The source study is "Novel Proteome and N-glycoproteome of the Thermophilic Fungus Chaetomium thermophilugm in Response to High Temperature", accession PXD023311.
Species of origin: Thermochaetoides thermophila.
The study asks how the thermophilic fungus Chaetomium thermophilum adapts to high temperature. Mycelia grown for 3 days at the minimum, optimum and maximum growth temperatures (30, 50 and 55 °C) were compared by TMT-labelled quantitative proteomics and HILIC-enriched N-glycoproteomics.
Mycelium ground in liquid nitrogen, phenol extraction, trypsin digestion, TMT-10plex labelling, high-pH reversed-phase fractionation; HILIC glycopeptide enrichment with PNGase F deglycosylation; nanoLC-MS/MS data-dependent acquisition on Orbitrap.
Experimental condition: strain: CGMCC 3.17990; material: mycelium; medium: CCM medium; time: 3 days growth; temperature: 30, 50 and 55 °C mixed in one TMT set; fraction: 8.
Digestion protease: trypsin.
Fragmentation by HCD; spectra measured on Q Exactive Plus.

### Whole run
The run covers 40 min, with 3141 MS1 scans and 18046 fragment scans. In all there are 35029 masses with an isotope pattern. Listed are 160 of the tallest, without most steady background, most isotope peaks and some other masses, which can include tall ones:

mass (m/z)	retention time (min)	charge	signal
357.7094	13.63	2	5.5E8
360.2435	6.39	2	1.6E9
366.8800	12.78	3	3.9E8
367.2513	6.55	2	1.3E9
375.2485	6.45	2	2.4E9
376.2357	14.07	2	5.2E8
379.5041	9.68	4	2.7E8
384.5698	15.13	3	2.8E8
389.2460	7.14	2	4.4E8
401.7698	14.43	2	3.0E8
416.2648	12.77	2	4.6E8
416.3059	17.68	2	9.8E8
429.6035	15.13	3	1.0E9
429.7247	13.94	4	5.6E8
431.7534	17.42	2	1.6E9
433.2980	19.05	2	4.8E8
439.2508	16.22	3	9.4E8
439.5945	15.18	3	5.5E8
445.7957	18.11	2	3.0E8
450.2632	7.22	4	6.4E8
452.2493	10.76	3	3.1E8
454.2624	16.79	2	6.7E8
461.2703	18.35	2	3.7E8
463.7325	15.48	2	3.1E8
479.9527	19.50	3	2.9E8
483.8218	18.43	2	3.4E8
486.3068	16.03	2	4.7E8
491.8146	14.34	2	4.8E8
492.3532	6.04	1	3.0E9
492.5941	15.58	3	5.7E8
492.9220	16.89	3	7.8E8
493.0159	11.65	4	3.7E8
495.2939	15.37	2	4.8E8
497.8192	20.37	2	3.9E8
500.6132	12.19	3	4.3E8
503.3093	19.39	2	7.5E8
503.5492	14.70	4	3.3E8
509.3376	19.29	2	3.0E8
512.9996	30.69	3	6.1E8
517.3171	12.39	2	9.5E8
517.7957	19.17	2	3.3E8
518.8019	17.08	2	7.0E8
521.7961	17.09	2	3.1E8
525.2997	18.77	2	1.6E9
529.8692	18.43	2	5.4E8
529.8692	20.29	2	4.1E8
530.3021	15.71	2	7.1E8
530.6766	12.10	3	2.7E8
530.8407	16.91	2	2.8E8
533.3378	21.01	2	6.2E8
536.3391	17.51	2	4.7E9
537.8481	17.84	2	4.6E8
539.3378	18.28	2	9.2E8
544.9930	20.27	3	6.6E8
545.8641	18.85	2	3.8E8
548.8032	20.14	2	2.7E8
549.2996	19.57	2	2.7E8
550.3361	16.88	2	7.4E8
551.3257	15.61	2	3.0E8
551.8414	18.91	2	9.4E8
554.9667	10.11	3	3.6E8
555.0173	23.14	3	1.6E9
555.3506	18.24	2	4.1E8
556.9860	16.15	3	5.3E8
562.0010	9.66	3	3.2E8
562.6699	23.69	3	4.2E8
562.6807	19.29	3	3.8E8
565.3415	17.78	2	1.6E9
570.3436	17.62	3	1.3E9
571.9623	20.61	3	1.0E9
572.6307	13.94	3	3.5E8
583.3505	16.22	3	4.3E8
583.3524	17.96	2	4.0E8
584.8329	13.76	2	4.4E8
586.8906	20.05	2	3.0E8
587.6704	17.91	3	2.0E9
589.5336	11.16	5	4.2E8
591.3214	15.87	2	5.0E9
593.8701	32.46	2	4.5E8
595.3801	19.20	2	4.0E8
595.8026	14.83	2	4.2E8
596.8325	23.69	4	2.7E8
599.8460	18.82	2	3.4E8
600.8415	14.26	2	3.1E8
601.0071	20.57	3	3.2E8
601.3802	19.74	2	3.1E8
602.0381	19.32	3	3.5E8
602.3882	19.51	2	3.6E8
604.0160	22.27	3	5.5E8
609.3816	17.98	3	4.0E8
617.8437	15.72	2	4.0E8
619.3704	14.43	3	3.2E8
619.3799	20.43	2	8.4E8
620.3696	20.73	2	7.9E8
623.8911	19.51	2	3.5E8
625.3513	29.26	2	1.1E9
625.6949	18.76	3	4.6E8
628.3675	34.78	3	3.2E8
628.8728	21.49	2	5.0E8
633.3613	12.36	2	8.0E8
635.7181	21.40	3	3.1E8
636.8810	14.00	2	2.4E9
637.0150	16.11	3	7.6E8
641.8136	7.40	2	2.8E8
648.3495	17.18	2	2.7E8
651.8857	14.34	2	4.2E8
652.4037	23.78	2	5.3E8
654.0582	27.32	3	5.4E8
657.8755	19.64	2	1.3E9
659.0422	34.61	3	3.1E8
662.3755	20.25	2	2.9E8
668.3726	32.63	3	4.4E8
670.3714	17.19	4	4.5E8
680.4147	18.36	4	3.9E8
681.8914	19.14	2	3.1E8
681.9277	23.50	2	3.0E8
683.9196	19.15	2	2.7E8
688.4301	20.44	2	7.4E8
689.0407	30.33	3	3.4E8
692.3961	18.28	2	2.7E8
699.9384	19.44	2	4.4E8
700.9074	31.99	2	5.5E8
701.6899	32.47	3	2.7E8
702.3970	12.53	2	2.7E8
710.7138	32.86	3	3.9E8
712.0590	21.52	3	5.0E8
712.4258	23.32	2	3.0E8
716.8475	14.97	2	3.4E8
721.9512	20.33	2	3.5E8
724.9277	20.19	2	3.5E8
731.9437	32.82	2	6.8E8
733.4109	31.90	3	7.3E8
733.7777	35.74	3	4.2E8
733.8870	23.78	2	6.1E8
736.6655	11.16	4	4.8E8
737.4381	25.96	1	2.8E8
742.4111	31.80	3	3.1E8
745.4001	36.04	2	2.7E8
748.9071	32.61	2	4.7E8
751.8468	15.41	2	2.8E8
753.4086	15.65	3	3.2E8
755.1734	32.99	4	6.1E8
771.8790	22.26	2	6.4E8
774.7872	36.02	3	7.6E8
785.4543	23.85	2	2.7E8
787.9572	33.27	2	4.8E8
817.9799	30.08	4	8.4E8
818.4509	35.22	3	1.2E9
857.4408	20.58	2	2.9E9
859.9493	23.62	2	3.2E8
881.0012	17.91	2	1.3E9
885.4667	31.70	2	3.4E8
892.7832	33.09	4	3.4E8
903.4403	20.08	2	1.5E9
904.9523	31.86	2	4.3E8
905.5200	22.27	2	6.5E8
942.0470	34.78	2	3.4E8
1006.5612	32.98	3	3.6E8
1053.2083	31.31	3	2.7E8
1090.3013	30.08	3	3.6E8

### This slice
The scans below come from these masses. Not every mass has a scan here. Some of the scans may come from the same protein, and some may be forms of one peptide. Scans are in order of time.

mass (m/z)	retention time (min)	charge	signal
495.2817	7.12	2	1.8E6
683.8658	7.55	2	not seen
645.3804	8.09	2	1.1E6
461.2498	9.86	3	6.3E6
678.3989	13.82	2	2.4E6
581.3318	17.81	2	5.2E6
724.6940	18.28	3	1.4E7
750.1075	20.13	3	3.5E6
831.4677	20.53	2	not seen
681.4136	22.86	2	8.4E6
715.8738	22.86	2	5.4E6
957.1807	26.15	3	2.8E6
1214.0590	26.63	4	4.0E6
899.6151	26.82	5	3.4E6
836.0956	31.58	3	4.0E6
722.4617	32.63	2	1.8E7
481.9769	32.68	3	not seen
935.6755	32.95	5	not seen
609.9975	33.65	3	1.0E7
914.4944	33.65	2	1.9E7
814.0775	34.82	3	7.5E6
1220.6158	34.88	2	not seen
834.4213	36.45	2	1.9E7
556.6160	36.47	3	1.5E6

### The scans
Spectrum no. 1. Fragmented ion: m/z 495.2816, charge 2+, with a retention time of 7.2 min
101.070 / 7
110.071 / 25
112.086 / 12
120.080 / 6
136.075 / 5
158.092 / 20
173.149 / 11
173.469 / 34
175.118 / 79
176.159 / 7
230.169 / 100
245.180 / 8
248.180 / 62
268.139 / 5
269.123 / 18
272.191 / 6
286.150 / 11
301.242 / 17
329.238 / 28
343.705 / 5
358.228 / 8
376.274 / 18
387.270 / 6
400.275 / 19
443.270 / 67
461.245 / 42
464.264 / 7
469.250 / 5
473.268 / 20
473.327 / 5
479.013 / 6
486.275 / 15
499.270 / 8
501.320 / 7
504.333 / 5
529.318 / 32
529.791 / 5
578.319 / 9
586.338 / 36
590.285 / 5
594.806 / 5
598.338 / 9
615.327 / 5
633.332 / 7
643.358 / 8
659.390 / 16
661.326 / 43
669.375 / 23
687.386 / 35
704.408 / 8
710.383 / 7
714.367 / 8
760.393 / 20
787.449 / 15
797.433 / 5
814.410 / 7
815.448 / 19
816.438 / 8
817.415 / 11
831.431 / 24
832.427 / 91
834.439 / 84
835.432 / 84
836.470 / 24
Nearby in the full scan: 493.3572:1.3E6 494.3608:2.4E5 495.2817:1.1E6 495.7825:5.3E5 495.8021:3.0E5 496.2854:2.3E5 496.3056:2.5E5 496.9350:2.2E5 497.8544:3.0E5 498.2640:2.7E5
ID: [TMT6plex]-VAEGTQR (99%)
Protein: ribonuclease Z (CTHT_0022280, G0S423, Chaetomium thermophilum)
Assigned peaks: 230.169 whole tag, 175.118 y1, 661.326 y6, 461.245 y4, 586.338 b4, 687.386 b5, 529.318 b3, 329.238 b1, 669.375 b5-18, 158.092 y1-17, 400.275 b2, 815.448 b6, 301.242 a1, 659.390 a5, 787.449 a6, 486.275 p-18^2, 112.086 Imm-R-17, 286.150 y2-17, 501.320 a3, 101.070 Imm-Q, 797.433 b6-18, 590.285 y5

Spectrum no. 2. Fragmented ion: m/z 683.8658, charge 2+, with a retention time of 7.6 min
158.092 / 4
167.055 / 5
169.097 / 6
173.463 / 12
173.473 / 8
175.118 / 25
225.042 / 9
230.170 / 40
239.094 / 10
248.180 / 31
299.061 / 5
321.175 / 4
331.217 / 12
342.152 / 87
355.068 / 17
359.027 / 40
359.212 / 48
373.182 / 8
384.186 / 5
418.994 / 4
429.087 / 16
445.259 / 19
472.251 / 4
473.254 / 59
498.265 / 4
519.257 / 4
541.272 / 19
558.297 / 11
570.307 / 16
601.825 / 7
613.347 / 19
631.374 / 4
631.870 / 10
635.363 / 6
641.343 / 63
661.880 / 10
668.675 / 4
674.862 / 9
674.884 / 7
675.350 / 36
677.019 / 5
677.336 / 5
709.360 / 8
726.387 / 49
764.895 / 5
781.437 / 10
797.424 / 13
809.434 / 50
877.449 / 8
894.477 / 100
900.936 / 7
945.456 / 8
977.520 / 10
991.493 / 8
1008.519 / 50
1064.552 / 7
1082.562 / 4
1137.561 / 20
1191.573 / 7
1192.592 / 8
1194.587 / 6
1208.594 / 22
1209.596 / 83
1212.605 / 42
ID: [TMT6plex]-ENPAPAPASQR (99%)
Protein: Zinc finger domain-containing protein (CTHT_0053050, G0SDU7, Chaetomium thermophilum)
Assigned peaks: 894.477 y9, 641.343 b4, 473.254 b2, 1008.519 y10, 809.434 b6, 726.387 y7, 359.212 b1, 230.170 whole tag, 675.350 p-17^2, 175.118 y1, 541.272 y5-17, 445.259 a2, 613.347 a4, 570.307 b3, 797.424 y8, 331.217 a1, 558.297 y5, 977.520 b8, 781.437 a6, 674.862 p-18^2, 373.182 y3-17, 709.360 y7-17, 877.449 y9-17, 991.493 y10-17, 1064.552 b9, 169.097 PA internal, 384.186 PASQ internal, 158.092 y1-17

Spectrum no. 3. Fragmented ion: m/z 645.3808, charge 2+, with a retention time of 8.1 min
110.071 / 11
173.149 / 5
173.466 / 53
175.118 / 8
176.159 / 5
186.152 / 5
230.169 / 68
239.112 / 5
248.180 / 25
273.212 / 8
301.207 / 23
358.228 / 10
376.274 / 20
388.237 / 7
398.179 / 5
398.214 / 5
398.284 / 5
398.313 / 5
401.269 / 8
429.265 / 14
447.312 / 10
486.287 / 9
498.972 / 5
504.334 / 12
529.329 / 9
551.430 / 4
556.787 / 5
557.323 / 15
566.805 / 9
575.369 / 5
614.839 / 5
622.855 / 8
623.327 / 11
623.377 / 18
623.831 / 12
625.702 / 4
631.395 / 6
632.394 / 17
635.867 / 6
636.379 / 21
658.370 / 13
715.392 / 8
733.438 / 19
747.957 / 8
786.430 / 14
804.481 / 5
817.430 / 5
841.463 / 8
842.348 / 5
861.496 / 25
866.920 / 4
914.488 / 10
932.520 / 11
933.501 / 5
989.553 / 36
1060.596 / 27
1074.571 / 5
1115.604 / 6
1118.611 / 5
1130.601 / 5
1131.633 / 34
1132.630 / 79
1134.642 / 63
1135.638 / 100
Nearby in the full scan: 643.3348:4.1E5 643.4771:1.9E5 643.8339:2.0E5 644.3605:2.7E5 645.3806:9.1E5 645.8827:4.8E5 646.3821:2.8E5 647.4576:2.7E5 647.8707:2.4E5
ID: [TMT6plex]-AGAGATGAQK[TMT6plex] (99%)
Protein: RRM domain-containing protein (CTHT_0060260, G0SEZ7, Chaetomium thermophilum)
Assigned peaks: 230.169 whole tag, 989.553 y9, 861.496 y7, 301.207 b1, 636.379 p-18^2, 376.274 y1, 733.438 y5, 632.394 y4, 557.323 b5, 429.265 b3, 786.430 b8, 658.370 b6, 504.334 y2, 914.488 b9, 358.228 b2, 486.287 b4, 529.329 a5, 401.269 a3, 273.212 a1, 715.392 b7, 804.481 y6, 575.369 y3

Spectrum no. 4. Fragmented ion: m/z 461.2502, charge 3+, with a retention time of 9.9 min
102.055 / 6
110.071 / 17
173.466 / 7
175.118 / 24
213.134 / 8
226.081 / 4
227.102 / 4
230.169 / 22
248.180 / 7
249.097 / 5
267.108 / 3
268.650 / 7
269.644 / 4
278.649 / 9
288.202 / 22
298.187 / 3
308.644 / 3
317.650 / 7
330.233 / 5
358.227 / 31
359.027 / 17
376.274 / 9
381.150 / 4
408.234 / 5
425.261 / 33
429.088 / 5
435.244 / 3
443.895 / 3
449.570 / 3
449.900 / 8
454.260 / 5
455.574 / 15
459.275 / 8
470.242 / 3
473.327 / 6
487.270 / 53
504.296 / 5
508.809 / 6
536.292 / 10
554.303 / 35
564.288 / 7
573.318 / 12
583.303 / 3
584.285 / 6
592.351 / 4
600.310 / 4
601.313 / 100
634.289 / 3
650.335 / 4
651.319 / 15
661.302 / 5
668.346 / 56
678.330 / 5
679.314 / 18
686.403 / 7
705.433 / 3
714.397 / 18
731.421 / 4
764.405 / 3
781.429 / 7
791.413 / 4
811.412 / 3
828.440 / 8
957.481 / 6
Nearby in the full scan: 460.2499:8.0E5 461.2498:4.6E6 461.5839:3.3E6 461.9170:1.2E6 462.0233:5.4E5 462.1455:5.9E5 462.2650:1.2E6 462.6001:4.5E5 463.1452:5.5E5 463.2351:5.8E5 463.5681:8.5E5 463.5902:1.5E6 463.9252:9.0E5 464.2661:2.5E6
ID: [TMT6plex]-QENLNEHLR (99%)
Protein: Zinc finger domain-containing protein (CTHT_0053050, G0SDU7, Chaetomium thermophilum)
Assigned peaks: 601.313 b3, 668.346 y5, 487.270 b2, 554.303 y4, 425.261 y3, 358.227 b1, 175.118 y1, 288.202 y2, 230.169 whole tag, 714.397 b4, 110.071 Imm-H, 651.319 y5-17, 455.574 p-17^3, 573.318 a3, 536.292 y4-18, 213.134 y3^2, 459.275 a2, 828.440 b5, 268.650 y4-18^2, 781.429 y6, 686.403 a4, 584.285 b3-17, 957.481 b6, 102.055 Imm-E, 330.233 a1, 408.234 y3-17, 249.097 EH-18 internal, 650.335 y5-18, 381.150 NEH internal, 583.303 b3-18, 470.242 b2-17, 811.412 b5-17, 764.405 y6-17, 267.108 EH internal

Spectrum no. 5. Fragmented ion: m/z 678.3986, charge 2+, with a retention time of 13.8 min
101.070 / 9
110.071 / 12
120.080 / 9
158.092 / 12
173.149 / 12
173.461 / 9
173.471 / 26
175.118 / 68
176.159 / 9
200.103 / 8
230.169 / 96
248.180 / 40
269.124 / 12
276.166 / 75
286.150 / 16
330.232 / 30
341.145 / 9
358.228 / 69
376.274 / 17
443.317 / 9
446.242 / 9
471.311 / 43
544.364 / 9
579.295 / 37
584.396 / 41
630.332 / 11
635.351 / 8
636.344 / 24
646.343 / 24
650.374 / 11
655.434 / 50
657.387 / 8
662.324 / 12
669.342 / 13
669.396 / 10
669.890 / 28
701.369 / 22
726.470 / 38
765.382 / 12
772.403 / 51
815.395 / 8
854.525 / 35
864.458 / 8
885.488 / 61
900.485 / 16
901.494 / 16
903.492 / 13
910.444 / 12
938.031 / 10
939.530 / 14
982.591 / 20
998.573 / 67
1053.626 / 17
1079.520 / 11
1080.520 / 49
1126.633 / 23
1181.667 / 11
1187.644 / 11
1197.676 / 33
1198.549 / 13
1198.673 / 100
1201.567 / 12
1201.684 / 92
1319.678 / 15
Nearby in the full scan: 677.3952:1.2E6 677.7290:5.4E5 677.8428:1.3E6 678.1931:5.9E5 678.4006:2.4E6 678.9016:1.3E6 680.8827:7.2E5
ID: [TMT6plex]-QLLAAQQAQR (99%)
Protein: Spt20-like SEP domain-containing protein (CTHT_0007190, G0RYM2, Chaetomium thermophilum)
Assigned peaks: 230.169 whole tag, 358.228 b1, 175.118 y1, 998.573 y9, 885.488 y8, 772.403 y7, 655.434 b4, 471.311 b2, 584.396 b3, 726.470 b5, 854.525 b6, 330.232 a1, 669.890 p-17^2, 701.369 y6, 982.591 b7, 1053.626 b8, 286.150 y2-17, 158.092 y1-17, 630.332 y5, 669.396 p-18^2, 443.317 a2, 101.070 Imm-Q, 200.103 AQ internal

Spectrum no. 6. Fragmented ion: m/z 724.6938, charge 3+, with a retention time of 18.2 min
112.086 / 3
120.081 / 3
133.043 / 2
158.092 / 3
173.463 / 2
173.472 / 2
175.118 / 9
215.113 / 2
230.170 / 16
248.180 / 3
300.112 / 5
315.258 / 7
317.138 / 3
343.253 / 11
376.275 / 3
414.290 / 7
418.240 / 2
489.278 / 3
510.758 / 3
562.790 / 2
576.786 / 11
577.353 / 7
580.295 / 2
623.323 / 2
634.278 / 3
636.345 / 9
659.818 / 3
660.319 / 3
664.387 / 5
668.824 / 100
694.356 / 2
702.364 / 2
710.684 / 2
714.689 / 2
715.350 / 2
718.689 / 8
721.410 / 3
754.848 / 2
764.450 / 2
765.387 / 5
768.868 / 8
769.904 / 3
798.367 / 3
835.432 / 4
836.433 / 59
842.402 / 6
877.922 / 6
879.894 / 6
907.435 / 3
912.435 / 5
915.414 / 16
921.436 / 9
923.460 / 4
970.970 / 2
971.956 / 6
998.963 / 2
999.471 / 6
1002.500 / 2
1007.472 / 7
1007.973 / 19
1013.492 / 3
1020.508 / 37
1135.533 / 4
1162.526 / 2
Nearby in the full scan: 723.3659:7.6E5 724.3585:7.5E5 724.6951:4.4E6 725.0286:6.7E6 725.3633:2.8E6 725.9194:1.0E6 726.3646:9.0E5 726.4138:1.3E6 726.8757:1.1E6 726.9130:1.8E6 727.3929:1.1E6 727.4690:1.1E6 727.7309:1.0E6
ID: [TMT6plex]-IAYSGDC[Carbamidomethyl]RPSAEFASVGR (99%)
Protein: ribonuclease Z (CTHT_0022280, G0S423, Chaetomium thermophilum)
Assigned peaks: 668.824 b10^2, 836.433 b6, 1020.508 y10, 230.170 whole tag, 915.414 y17^2, 343.253 b1, 576.786 b8^2, 921.436 b15^2, 175.118 y1, 636.345 y6, 768.868 b12^2, 718.689 p-18^3, 414.290 b2, 315.258 a1, 577.353 b3, 877.922 b14^2, 879.894 y16^2, 842.402 b13^2, 912.435 b15-18^2, 765.387 y7, 664.387 b4, 923.460 y9, 1135.533 b8-17, 317.138 C[Carbamidomethyl]R internal, 158.092 y1-17, 798.367 y15^2, 489.278 y5, 660.319 b10-17^2, 659.818 b10-18^2, 112.086 Imm-R-17, 120.081 Imm-F, 510.758 y10^2, 721.410 b5, 970.970 b16^2, 215.113 y2-17, 133.043 Imm-C(cam), 754.848 y14^2, 418.240 y4, 580.295 y11-17^2, 1002.500 y10-18

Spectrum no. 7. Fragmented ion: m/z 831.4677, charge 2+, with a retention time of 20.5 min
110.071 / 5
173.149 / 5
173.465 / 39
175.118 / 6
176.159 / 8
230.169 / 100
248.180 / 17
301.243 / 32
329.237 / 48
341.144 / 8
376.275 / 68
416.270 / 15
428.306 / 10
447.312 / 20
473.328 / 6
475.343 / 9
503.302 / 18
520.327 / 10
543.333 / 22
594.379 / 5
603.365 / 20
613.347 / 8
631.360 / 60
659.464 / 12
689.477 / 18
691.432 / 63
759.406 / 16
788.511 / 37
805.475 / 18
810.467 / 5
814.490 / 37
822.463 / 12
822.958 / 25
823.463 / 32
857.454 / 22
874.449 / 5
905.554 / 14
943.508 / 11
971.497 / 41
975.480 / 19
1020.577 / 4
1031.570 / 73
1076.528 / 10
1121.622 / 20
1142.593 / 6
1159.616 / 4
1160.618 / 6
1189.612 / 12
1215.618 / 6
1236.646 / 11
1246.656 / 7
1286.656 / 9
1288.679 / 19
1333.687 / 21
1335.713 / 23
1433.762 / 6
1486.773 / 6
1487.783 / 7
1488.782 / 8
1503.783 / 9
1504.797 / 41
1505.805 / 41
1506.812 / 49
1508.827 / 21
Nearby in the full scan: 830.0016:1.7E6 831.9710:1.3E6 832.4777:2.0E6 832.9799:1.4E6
ID: [TMT6plex]-VSSQPENPFAK[TMT6plex] (99%)
Protein: Homoserine o-acetyltransferase-like protein (CTHT_0038000, G0S892, Chaetomium thermophilum)
Assigned peaks: 230.169 whole tag, 1031.570 y7, 376.275 y1, 691.432 y4, 631.360 b4, 329.237 b1, 971.497 b7, 301.243 a1, 823.463 p-17^2 13C, 822.958 p-17^2, 857.454 b6, 1333.687 y10, 447.312 y2, 603.365 a4, 503.302 b3, 805.475 y5, 416.270 b2, 822.463 p-18^2, 943.508 a7, 1286.656 b10, 341.144 PEN internal, 613.347 b4-18, 1246.656 y9, 1215.618 b9, 1142.593 y8-17, 594.379 y3

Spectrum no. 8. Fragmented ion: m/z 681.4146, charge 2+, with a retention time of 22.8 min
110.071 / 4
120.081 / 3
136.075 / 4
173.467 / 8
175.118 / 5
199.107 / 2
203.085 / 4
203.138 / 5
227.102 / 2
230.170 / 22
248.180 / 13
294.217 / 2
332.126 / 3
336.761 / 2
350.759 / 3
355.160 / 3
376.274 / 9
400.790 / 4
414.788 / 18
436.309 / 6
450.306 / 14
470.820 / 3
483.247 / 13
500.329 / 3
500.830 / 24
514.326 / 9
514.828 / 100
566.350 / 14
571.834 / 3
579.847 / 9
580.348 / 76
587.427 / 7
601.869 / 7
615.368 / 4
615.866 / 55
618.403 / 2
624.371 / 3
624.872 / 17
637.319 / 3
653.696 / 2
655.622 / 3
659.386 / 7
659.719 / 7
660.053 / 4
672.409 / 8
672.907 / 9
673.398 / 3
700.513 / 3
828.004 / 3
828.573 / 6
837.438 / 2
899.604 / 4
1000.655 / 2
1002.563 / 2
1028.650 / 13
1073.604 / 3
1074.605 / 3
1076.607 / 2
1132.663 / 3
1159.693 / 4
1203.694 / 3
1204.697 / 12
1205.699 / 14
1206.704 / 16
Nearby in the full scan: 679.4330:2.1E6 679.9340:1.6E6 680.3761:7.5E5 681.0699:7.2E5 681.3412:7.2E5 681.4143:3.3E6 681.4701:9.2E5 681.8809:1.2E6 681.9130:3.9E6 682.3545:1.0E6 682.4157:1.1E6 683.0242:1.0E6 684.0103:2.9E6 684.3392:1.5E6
ID: [TMT6plex]-K[TMT6plex]LQAEMAI (99%)
Protein: Vacuolar-sorting protein SNF7 (CTHT_0052810, G0SDS4, Chaetomium thermophilum)
Assigned peaks: 514.828 b5^2, 580.348 b6^2, 615.866 b7^2, 230.170 whole tag, 450.306 b4^2, 1028.650 b5, 672.907 p-17^2, 672.409 p-18^2, 587.427 b1, 828.573 b3, 203.138 y2, 899.604 b4, 203.085 MA internal, 1159.693 b6, 700.513 b2, 332.126 AEM internal, 571.834 b6-17^2, 1000.655 a5

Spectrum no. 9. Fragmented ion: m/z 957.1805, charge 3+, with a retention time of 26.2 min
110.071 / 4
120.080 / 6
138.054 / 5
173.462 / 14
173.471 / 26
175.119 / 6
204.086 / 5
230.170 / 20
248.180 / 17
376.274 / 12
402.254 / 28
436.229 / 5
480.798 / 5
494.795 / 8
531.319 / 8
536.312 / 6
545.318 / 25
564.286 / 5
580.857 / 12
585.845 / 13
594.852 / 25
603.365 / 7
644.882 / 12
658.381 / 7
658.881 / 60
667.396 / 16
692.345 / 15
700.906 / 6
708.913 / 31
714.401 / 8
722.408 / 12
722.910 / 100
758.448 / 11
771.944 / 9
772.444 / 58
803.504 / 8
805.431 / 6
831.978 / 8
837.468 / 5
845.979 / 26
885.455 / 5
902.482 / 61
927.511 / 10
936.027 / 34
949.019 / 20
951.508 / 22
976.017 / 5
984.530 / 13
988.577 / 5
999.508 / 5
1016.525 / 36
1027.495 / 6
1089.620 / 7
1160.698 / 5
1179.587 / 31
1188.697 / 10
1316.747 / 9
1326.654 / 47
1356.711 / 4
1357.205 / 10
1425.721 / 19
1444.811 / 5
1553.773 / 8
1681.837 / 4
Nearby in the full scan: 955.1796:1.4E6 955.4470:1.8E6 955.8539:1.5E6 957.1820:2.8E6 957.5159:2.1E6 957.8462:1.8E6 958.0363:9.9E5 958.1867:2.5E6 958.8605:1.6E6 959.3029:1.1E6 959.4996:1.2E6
ID: [TMT6plex]-TK[TMT6plex]DGQTVQQVFYNPIQQFNR (99%)
Protein: tRNA (guanine(26)-N(2))-dimethyltransferase (CTHT_0038300, G0S8J4, Chaetomium thermophilum)
Assigned peaks: 722.910 b9^2, 902.482 y7, 658.881 b8^2, 772.444 b10^2, 1326.654 y10, 1016.525 y8, 1179.587 y9, 402.254 b3^2, 845.979 b11^2, 594.852 b7^2, 545.318 b6^2, 951.508 p-17^3, 230.170 whole tag, 1425.721 y11, 692.345 y5, 984.530 b13^2, 585.845 b7-18^2, 1188.697 b7, 927.511 b12^2, 1316.747 b8, 714.401 b9-17^2, 803.504 b3, 494.795 b5^2, 1553.773 y12, 1089.620 b6, 175.119 y1, 805.431 y6, 120.080 Imm-F, 536.312 b6-18^2, 988.577 b5, 1160.698 a7, 837.468 b11-17^2, 564.286 y4, 885.455 y7-17, 976.017 b13-17^2, 436.229 y3, 1444.811 b9, 1681.837 y13

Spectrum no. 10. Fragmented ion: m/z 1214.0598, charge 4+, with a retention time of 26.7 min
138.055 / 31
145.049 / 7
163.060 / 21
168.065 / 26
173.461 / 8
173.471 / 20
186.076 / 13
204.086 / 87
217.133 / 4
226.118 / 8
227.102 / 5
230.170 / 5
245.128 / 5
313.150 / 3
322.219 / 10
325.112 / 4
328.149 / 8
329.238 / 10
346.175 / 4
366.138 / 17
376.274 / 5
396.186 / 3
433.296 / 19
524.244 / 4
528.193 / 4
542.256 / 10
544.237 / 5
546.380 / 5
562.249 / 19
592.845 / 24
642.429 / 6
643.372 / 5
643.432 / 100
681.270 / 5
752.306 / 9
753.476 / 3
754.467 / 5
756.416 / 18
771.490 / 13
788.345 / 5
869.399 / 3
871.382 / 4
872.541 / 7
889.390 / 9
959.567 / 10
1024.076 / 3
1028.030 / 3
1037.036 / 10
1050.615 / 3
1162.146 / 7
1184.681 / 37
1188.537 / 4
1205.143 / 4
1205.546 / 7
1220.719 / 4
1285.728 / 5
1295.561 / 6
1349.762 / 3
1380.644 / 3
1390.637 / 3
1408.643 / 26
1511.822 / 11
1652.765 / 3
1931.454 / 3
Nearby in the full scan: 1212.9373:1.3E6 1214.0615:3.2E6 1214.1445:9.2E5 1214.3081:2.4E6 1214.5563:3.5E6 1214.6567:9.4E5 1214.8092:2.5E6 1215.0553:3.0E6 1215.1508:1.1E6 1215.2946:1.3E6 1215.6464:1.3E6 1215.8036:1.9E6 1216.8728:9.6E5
ID: no peptide assigned

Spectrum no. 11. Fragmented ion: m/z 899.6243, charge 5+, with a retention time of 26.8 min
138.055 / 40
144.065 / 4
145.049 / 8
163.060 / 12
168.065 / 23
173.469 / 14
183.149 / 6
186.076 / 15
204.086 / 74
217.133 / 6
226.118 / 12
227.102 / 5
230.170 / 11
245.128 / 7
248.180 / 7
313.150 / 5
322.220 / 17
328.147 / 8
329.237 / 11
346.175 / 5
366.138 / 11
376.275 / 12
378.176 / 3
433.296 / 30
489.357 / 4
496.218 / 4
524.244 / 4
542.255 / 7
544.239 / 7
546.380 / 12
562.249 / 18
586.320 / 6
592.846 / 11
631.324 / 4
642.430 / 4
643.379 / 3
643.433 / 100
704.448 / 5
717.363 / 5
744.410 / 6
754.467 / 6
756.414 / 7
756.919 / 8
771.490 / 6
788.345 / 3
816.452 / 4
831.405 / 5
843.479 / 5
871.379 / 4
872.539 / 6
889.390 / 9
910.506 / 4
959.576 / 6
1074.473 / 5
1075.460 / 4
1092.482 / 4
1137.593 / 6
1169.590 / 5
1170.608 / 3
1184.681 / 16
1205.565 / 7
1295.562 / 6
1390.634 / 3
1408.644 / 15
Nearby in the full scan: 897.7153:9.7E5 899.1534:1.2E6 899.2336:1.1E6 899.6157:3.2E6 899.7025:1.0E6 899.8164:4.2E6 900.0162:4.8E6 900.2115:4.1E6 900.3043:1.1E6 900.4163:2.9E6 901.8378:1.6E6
ID: not identified

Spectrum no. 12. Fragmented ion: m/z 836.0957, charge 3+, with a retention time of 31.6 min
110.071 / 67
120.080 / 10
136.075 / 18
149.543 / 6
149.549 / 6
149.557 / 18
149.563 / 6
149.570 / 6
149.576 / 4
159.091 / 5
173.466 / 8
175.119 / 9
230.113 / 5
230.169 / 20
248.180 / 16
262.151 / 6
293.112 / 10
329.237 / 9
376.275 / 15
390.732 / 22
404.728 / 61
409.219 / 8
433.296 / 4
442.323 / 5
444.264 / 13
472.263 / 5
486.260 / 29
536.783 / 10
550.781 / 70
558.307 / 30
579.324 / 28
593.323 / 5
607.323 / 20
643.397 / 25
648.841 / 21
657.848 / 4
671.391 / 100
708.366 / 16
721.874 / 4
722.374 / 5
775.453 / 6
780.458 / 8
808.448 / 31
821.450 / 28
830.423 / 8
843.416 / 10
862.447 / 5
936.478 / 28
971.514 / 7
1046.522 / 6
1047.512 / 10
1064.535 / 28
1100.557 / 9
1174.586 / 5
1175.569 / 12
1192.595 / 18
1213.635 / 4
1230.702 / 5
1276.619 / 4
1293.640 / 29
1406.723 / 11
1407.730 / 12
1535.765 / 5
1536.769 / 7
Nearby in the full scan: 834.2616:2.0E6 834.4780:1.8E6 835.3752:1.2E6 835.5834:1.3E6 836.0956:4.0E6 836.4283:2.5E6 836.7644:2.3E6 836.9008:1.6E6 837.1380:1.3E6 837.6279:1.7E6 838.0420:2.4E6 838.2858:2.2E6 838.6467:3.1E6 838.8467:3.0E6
ID: [TMT6plex]-VDNLHYELTQQDLEGLFSR (99%)
Protein: Putative RNA binding protein (CTHT_0067200, G0SGQ6, Chaetomium thermophilum)
Assigned peaks: 671.391 b4, 550.781 b7^2, 110.071 Imm-H, 404.728 b5^2, 808.448 b5, 558.307 b3, 486.260 b6^2, 1293.640 y11, 579.324 y5, 1064.535 y9, 821.450 y7, 936.478 y8, 643.397 a4, 648.841 b9-18^2, 607.323 b8^2, 230.169 whole tag, 136.075 Imm-Y, 1192.595 y10, 708.366 y6, 444.264 b2, 1175.569 y10-17, 1407.730 y12 13C, 1406.723 y12, 1047.512 y9-17, 120.080 Imm-F, 293.112 YE internal, 843.416 b12^2, 1100.557 b7, 175.119 y1, 329.237 b1, 830.423 p-17^3, 780.458 a5, 409.219 y3, 971.514 b6, 1536.769 y13 13C, 262.151 y2, 1046.522 y9-18, 722.374 b10^2 13C, 230.113 TQ internal, 1535.765 y13, 1174.586 y10-18, 657.848 b9^2, 1213.635 b8, 721.874 b10^2, 1276.619 y11-17

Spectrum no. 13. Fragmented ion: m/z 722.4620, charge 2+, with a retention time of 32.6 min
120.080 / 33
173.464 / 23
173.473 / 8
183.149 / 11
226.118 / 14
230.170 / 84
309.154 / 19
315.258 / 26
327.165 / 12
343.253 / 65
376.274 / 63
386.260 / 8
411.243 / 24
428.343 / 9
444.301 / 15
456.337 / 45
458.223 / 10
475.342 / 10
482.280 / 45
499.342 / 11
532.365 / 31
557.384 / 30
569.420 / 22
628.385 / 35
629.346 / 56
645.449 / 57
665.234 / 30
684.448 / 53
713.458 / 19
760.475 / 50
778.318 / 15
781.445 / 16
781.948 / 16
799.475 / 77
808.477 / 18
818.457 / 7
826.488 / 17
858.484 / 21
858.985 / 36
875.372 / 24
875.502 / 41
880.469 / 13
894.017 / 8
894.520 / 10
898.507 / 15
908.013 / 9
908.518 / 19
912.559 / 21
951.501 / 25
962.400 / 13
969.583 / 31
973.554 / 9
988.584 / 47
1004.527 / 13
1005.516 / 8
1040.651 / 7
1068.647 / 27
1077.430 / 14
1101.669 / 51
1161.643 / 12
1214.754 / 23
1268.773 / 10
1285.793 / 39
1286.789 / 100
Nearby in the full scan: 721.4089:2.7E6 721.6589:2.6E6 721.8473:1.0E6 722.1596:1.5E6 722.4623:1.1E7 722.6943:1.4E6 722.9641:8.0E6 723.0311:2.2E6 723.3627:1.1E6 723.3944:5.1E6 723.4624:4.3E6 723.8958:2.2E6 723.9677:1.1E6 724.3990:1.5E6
ID: [TMT6plex]-LLLDDLGVK[TMT6plex] (99%)
Protein: Homoserine o-acetyltransferase-like protein (CTHT_0038000, G0S892, Chaetomium thermophilum)
Assigned peaks: 230.170 whole tag, 799.475 b5, 343.253 b1, 376.274 y1, 645.449 y4, 684.448 b4, 1101.669 y8, 760.475 y5, 988.584 y7, 456.337 b2, 875.502 y6, 969.583 b7, 532.365 y3, 1068.647 b8, 315.258 a1, 569.420 b3, 912.559 b6, 713.458 p-18^2, 475.342 y2, 428.343 a2, 1040.651 a8

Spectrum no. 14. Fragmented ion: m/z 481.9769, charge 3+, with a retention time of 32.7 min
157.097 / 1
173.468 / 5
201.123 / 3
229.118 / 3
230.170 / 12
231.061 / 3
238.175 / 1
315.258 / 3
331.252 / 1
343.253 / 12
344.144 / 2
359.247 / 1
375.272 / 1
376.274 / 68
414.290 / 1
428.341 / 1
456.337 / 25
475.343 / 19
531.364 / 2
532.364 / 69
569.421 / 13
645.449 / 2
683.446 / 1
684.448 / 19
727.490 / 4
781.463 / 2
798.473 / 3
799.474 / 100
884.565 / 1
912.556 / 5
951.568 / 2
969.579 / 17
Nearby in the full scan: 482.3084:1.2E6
The same neutral mass as scan 13, at another charge and at about the same time. Recurring here: that scan's b4, b5, b6, b7, y1, y2, y3 and y4.
ID: [TMT6plex]-LLLDDLGVK[TMT6plex] (99%)
Protein: Homoserine o-acetyltransferase-like protein (CTHT_0038000, G0S892, Chaetomium thermophilum)
Assigned peaks: 799.474 b5, 532.364 y3, 376.274 y1, 456.337 b2, 684.448 b4, 475.343 y2, 969.579 b7, 569.421 b3, 230.170 whole tag, 343.253 b1, 912.556 b6, 231.061 DD internal, 315.258 a1, 201.123 LD-28 internal, 229.118 LD internal, 951.568 b7-18, 781.463 b5-18, 645.449 y4, 344.144 LDD internal, 428.341 a2, 359.247 y1-17, 157.097 GV internal, 884.565 a6, 238.175 y2^2

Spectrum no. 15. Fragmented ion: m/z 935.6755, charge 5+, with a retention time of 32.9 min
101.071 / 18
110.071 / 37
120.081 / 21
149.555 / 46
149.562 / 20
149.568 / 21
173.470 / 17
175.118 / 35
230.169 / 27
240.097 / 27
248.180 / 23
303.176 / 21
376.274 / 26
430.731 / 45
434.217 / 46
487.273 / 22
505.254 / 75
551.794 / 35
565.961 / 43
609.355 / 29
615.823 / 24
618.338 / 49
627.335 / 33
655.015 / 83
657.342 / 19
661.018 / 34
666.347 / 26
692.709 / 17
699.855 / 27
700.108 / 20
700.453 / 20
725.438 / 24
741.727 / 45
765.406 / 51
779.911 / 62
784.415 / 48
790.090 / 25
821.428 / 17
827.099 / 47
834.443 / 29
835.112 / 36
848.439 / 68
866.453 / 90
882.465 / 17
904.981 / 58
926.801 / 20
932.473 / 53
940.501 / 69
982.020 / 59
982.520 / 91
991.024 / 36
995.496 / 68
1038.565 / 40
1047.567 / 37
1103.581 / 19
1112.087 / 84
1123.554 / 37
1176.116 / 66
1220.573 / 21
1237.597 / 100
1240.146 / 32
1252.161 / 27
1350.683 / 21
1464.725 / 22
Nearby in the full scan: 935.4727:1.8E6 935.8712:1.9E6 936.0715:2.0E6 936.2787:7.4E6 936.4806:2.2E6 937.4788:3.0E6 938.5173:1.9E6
ID: [TMT6plex]-IHEHNLEQTLNHIATIEQQMNAIETANINQETFLAMQR via the M+1 peak (95%)
Protein: Vacuolar-sorting protein SNF7 (CTHT_0052810, G0SDS4, Chaetomium thermophilum)
Assigned peaks: 1237.597 y10, 982.520 b15-18^2 13C, 866.453 y7, 1112.087 b17^2, 505.254 y4, 940.501 b14^2, 995.496 y8, 848.439 b12^2, 1176.116 b18^2, 779.911 b11^2, 982.020 b15-18^2, 904.981 b13^2, 932.473 b22^3, 765.406 y6, 618.338 y5, 784.415 b18^3, 827.099 b19^3, 434.217 y3, 741.727 b17^3, 430.731 b5^2, 565.961 b12^3, 1038.565 b16-18^2, 110.071 Imm-H, 1047.567 b16^2, 1123.554 y9, 991.024 b15^2, 551.794 b7^2, 175.118 y1, 661.018 b15^3, 627.335 b14^3, 1240.146 b19^2, 609.355 b3, 230.169 whole tag, 666.347 b9^2, 615.823 b8^2, 487.273 b6^2, 1464.725 y12, 1220.573 y10-17, 1350.683 y11, 303.176 y2, 120.081 Imm-F, 1103.581 b17-17^2, 657.342 b9-18^2, 101.071 Imm-Q

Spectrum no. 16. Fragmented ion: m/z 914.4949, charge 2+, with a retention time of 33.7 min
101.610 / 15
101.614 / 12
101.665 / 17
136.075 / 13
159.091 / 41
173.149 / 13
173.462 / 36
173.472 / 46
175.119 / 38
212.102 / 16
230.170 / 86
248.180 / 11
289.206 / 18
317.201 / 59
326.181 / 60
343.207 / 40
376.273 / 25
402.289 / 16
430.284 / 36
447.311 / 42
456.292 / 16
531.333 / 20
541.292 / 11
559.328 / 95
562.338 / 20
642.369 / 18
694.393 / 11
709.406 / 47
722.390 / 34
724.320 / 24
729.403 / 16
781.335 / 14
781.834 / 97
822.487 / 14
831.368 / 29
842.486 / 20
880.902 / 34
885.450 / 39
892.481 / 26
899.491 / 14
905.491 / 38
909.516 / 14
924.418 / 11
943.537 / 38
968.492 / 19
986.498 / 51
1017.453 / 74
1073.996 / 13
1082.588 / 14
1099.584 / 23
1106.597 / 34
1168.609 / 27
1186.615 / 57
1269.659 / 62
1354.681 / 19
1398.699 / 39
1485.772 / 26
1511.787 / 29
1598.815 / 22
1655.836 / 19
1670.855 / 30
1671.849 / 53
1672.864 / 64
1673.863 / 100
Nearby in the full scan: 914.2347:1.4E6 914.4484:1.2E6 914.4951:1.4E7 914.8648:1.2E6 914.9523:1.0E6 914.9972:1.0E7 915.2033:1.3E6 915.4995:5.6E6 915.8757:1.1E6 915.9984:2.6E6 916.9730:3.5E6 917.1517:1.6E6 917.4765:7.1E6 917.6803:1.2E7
ID: [TMT6plex]-SLEYYTLSWLPAR (99%)
Protein: Putative GAMM1 protein (CTHT_0046200, G0S9K4, Chaetomium thermophilum)
Assigned peaks: 559.328 b3, 230.170 whole tag, 1269.659 y10, 326.181 y3-17, 317.201 b1, 1186.615 b8, 986.498 b6, 159.091 Imm-W, 343.207 y3, 885.450 b5, 1398.699 y11, 175.119 y1, 905.491 p-18^2, 943.537 y8, 430.284 b2, 1106.597 y9, 722.390 b4, 1511.787 y12, 1168.609 b8-18, 1485.772 b10, 1099.584 b7, 842.486 y7, 531.333 a3, 1354.681 b9-18, 968.492 b6-18, 642.369 y5, 289.206 a1, 456.292 y4, 402.289 a2, 729.403 y6, 136.075 Imm-Y, 694.393 a4

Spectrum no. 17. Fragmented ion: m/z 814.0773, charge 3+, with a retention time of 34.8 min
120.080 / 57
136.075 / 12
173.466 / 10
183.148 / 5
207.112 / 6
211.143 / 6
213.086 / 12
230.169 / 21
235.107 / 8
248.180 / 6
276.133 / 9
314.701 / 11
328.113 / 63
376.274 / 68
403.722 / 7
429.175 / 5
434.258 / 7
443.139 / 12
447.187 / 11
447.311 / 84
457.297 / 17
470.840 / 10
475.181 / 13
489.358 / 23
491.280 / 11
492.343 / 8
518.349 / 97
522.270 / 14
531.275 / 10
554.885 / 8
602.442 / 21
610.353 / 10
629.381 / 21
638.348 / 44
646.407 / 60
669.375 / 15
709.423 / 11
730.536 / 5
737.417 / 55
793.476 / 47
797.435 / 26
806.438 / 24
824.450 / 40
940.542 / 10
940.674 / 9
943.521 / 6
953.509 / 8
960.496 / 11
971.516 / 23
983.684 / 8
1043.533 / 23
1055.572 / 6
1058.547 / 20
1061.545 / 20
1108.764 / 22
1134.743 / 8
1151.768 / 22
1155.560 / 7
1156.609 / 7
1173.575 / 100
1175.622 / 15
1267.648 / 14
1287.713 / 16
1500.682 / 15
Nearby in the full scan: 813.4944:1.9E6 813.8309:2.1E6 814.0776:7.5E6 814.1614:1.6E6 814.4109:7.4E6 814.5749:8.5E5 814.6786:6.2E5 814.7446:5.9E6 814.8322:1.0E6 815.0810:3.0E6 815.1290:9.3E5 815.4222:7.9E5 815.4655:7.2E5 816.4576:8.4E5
ID: [TMT6plex]-GFGFVSFSDPDDFFQAAK[TMT6plex] (99%)
Protein: RRM domain-containing protein (CTHT_0060260, G0SEZ7, Chaetomium thermophilum)
Assigned peaks: 1173.575 b9, 518.349 y3, 447.311 y2, 376.274 y1, 328.113 DPD internal, 646.407 y4, 120.080 Imm-F, 737.417 b5, 793.476 y5, 638.348 b4, 824.450 b6, 806.438 b6-18, 971.516 b7, 629.381 y4-17, 230.169 whole tag, 1058.547 b8, 1500.682 b12, 1267.648 y9, 475.181 PDDF internal, 213.086 DP internal, 443.139 DPDD internal, 447.187 FSDP internal, 709.423 a5, 491.280 b3, 610.353 a4, 940.542 y6, 276.133 FQ internal, 235.107 SF internal, 953.509 b7-18, 1155.560 b9-18, 434.258 b2, 943.521 a7, 207.112 SF-28 internal, 1055.572 y7

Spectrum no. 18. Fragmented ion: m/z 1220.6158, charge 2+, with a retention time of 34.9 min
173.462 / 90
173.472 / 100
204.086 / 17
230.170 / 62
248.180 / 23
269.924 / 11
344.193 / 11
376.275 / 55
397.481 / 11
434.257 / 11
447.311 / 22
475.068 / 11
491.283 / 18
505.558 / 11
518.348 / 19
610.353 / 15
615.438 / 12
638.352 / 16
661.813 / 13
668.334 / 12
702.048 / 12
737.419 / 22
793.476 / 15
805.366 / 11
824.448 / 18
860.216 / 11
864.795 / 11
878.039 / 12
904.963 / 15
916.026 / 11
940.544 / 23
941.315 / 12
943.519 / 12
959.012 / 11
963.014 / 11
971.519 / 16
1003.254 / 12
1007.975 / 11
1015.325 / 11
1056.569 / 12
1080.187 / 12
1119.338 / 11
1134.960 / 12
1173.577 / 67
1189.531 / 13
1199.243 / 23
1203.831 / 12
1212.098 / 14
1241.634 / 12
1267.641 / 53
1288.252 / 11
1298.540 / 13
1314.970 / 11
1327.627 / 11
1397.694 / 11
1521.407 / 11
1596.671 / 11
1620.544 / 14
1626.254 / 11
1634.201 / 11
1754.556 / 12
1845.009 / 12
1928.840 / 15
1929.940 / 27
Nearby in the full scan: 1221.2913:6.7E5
The same neutral mass as scan 17, at another charge and at about the same time. Recurring here: that scan's b7, b9, y1, y2, y3, y5, y6 and y9.
ID: [TMT6plex]-GFGFVSFSDPDDFFQAAK[TMT6plex] (99%)
Protein: RRM domain-containing protein (CTHT_0060260, G0SEZ7, Chaetomium thermophilum)
Assigned peaks: 1173.577 b9, 230.170 whole tag, 376.275 y1, 1267.641 y9, 940.544 y6, 447.311 y2, 737.419 b5, 518.348 y3, 824.448 b6, 491.283 b3, 638.352 b4, 971.519 b7, 793.476 y5, 610.353 a4, 1212.098 p-17^2, 943.519 a7, 434.257 b2

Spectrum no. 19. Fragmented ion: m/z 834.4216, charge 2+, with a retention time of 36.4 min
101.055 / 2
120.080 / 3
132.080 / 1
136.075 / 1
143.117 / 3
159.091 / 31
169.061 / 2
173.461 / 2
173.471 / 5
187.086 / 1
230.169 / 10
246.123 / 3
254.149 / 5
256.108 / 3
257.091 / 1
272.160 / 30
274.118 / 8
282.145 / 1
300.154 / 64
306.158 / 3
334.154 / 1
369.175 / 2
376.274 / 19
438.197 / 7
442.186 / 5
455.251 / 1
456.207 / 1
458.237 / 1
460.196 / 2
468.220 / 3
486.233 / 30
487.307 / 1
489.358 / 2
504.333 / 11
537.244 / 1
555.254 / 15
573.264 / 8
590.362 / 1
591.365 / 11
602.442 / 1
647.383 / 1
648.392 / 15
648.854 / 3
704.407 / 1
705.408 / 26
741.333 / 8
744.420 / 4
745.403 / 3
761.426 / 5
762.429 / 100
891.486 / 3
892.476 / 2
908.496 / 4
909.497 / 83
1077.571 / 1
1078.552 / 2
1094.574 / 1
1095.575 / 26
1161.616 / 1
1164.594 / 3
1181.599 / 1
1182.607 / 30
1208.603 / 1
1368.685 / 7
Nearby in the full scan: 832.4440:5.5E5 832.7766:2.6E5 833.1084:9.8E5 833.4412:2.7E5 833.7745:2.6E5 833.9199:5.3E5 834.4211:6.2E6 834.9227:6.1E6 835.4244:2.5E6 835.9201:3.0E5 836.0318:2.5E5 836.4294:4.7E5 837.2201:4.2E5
ID: [Acetyl]-SGIWSWFGGGSQK[TMT6plex] (99%)
Protein: Vacuolar-sorting protein SNF7 (CTHT_0052810, G0SDS4, Chaetomium thermophilum)
Assigned peaks: 762.429 y6, 909.497 y7, 300.154 b3, 159.091 Imm-W, 272.160 a3, 1182.607 y9, 486.233 b4, 1095.575 y8, 705.408 y5, 376.274 y1, 555.254 b5-18, 648.392 y4, 504.333 y2, 591.365 y3, 230.169 whole tag, 274.118 WS internal, 573.264 b5, 741.333 b6-18, 1368.685 y10, 442.186 WSW-18 internal, 744.420 y6-18, 891.486 y7-18, 246.123 WS-28 internal, 120.080 Imm-F, 256.108 WS-18 internal, 745.403 y6-17, 1164.594 y9-18, 306.158 WF-28 internal, 468.220 b4-18, 892.476 y7-17, 169.061 b2-18, 460.196 WSW internal, 1078.552 y8-17, 455.251 y7^2, 487.307 y2-17, 458.237 a4, 334.154 WF internal, 1077.571 y8-18, 282.145 b3-18

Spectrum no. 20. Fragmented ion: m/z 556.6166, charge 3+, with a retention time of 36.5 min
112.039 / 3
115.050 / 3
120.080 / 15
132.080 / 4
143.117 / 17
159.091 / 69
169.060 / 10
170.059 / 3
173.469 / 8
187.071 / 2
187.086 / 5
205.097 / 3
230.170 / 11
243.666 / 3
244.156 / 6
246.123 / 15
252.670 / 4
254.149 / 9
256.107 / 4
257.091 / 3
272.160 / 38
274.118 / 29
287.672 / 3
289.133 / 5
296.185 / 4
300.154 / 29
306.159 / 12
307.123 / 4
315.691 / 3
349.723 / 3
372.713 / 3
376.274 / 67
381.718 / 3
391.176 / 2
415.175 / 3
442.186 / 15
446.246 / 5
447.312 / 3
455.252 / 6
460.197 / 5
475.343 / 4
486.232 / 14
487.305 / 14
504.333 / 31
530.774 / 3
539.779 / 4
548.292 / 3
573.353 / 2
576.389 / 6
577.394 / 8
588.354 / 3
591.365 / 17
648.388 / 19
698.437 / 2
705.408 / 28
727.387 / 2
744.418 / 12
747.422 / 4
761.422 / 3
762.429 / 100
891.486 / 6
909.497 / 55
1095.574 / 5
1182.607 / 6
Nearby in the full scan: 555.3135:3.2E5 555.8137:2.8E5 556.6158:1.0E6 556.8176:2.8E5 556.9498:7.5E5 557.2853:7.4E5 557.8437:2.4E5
The same neutral mass as scan 19, at another charge and at about the same time. The peaks in common include that scan's y3, y4, y5, y6, y7, y7^2, y8 and y9.
ID: [Acetyl]-SGIWSWFGGGSQK[TMT6plex] (99%)
Protein: Vacuolar-sorting protein SNF7 (CTHT_0052810, G0SDS4, Chaetomium thermophilum)
Assigned peaks: 762.429 y6, 159.091 Imm-W, 376.274 y1, 909.497 y7, 272.160 a3, 504.333 y2, 300.154 b3, 274.118 WS internal, 705.408 y5, 648.388 y4, 591.365 y3, 120.080 Imm-F, 442.186 WSW-18 internal, 246.123 WS-28 internal, 487.305 y2-17, 486.232 b4, 744.418 y6-18, 230.170 whole tag, 169.060 b2-18, 244.156 y2-17^2, 455.252 y7^2, 1182.607 y9, 891.486 y7-18, 460.197 WSW internal, 1095.574 y8, 446.246 y7-18^2, 252.670 y2^2, 256.107 WS-18 internal, 296.185 y3^2, 539.779 y8-17^2, 315.691 y4-18^2, 381.718 y6^2, 372.713 y6-18^2, 287.672 y3-17^2, 205.097 FG internal, 548.292 y8^2, 115.050 GG internal, 573.353 y3-18, 187.071 b2, 391.176 WFG internal

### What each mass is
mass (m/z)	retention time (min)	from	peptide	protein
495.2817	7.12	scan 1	[TMT6plex]-VAEGTQR	ribonuclease Z (G0S423)
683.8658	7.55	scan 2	[TMT6plex]-ENPAPAPASQR	Zinc finger domain-containing protein (G0SDU7)
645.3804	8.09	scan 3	[TMT6plex]-AGAGATGAQK[TMT6plex]	RRM domain-containing protein (G0SEZ7)
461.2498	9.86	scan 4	[TMT6plex]-QENLNEHLR	Zinc finger domain-containing protein (G0SDU7)
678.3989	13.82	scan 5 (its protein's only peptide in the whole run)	[TMT6plex]-QLLAAQQAQR	Spt20-like SEP domain-containing protein (G0RYM2) (rests on one peptide)
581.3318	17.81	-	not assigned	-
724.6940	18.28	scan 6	[TMT6plex]-IAYSGDC[Carbamidomethyl]RPSAEFASVGR	ribonuclease Z (G0S423)
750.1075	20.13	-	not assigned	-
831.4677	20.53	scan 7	[TMT6plex]-VSSQPENPFAK[TMT6plex]	Homoserine o-acetyltransferase-like protein (G0S892)
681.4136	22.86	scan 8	[TMT6plex]-K[TMT6plex]LQAEMAI	Vacuolar-sorting protein SNF7 (G0SDS4)
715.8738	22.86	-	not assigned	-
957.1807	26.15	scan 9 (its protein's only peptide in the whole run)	[TMT6plex]-TK[TMT6plex]DGQTVQQVFYNPIQQFNR	tRNA (guanine(26)-N(2))-dimethyltransferase (G0S8J4) (rests on one peptide)
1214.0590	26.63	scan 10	not assigned	-
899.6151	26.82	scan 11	not assigned	-
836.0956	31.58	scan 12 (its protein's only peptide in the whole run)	[TMT6plex]-VDNLHYELTQQDLEGLFSR	Putative RNA binding protein (G0SGQ6) (rests on one peptide)
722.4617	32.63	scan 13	[TMT6plex]-LLLDDLGVK[TMT6plex]	Homoserine o-acetyltransferase-like protein (G0S892)
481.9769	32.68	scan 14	[TMT6plex]-LLLDDLGVK[TMT6plex]	Homoserine o-acetyltransferase-like protein (G0S892)
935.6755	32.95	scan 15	[TMT6plex]-IHEHNLEQTLNHIATIEQQMNAIETANINQETFLAMQR via the M+1 peak	Vacuolar-sorting protein SNF7 (G0SDS4)
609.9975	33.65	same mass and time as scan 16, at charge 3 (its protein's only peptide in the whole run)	[TMT6plex]-SLEYYTLSWLPAR	Putative GAMM1 protein (G0S9K4) (rests on one peptide)
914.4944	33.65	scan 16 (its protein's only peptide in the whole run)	[TMT6plex]-SLEYYTLSWLPAR	Putative GAMM1 protein (G0S9K4) (rests on one peptide)
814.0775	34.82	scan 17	[TMT6plex]-GFGFVSFSDPDDFFQAAK[TMT6plex]	RRM domain-containing protein (G0SEZ7)
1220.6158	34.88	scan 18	[TMT6plex]-GFGFVSFSDPDDFFQAAK[TMT6plex]	RRM domain-containing protein (G0SEZ7)
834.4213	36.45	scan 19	[Acetyl]-SGIWSWFGGGSQK[TMT6plex]	Vacuolar-sorting protein SNF7 (G0SDS4)
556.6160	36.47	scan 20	[Acetyl]-SGIWSWFGGGSQK[TMT6plex]	Vacuolar-sorting protein SNF7 (G0SDS4)

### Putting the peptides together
- Scans 1 and 6: 2 peptides of ribonuclease Z (CTHT_0022280, G0S423, Chaetomium thermophilum). These scans cover residues 836-842 and 1551-1568 of its 1682 residues.
- Scans 2 and 4: 2 peptides of Zinc finger domain-containing protein (CTHT_0053050, G0SDU7, Chaetomium thermophilum). These scans cover residues 129-139 and 244-252 of its 452 residues.
- Scans 3, 17 and 18: 2 peptides of RRM domain-containing protein (CTHT_0060260, G0SEZ7, Chaetomium thermophilum). These scans cover residues 184-193 and 293-310 of its 397 residues.
- Scans 7, 13 and 14: 2 peptides of Homoserine o-acetyltransferase-like protein (CTHT_0038000, G0S892, Chaetomium thermophilum). These scans cover residues 21-31 and 153-161 of its 491 residues.
- Scans 8, 15, 19 and 20: 3 peptides of Vacuolar-sorting protein SNF7 (CTHT_0052810, G0SDS4, Chaetomium thermophilum). These scans cover residues 2-14, 71-108 and 213-220 of its 220 residues.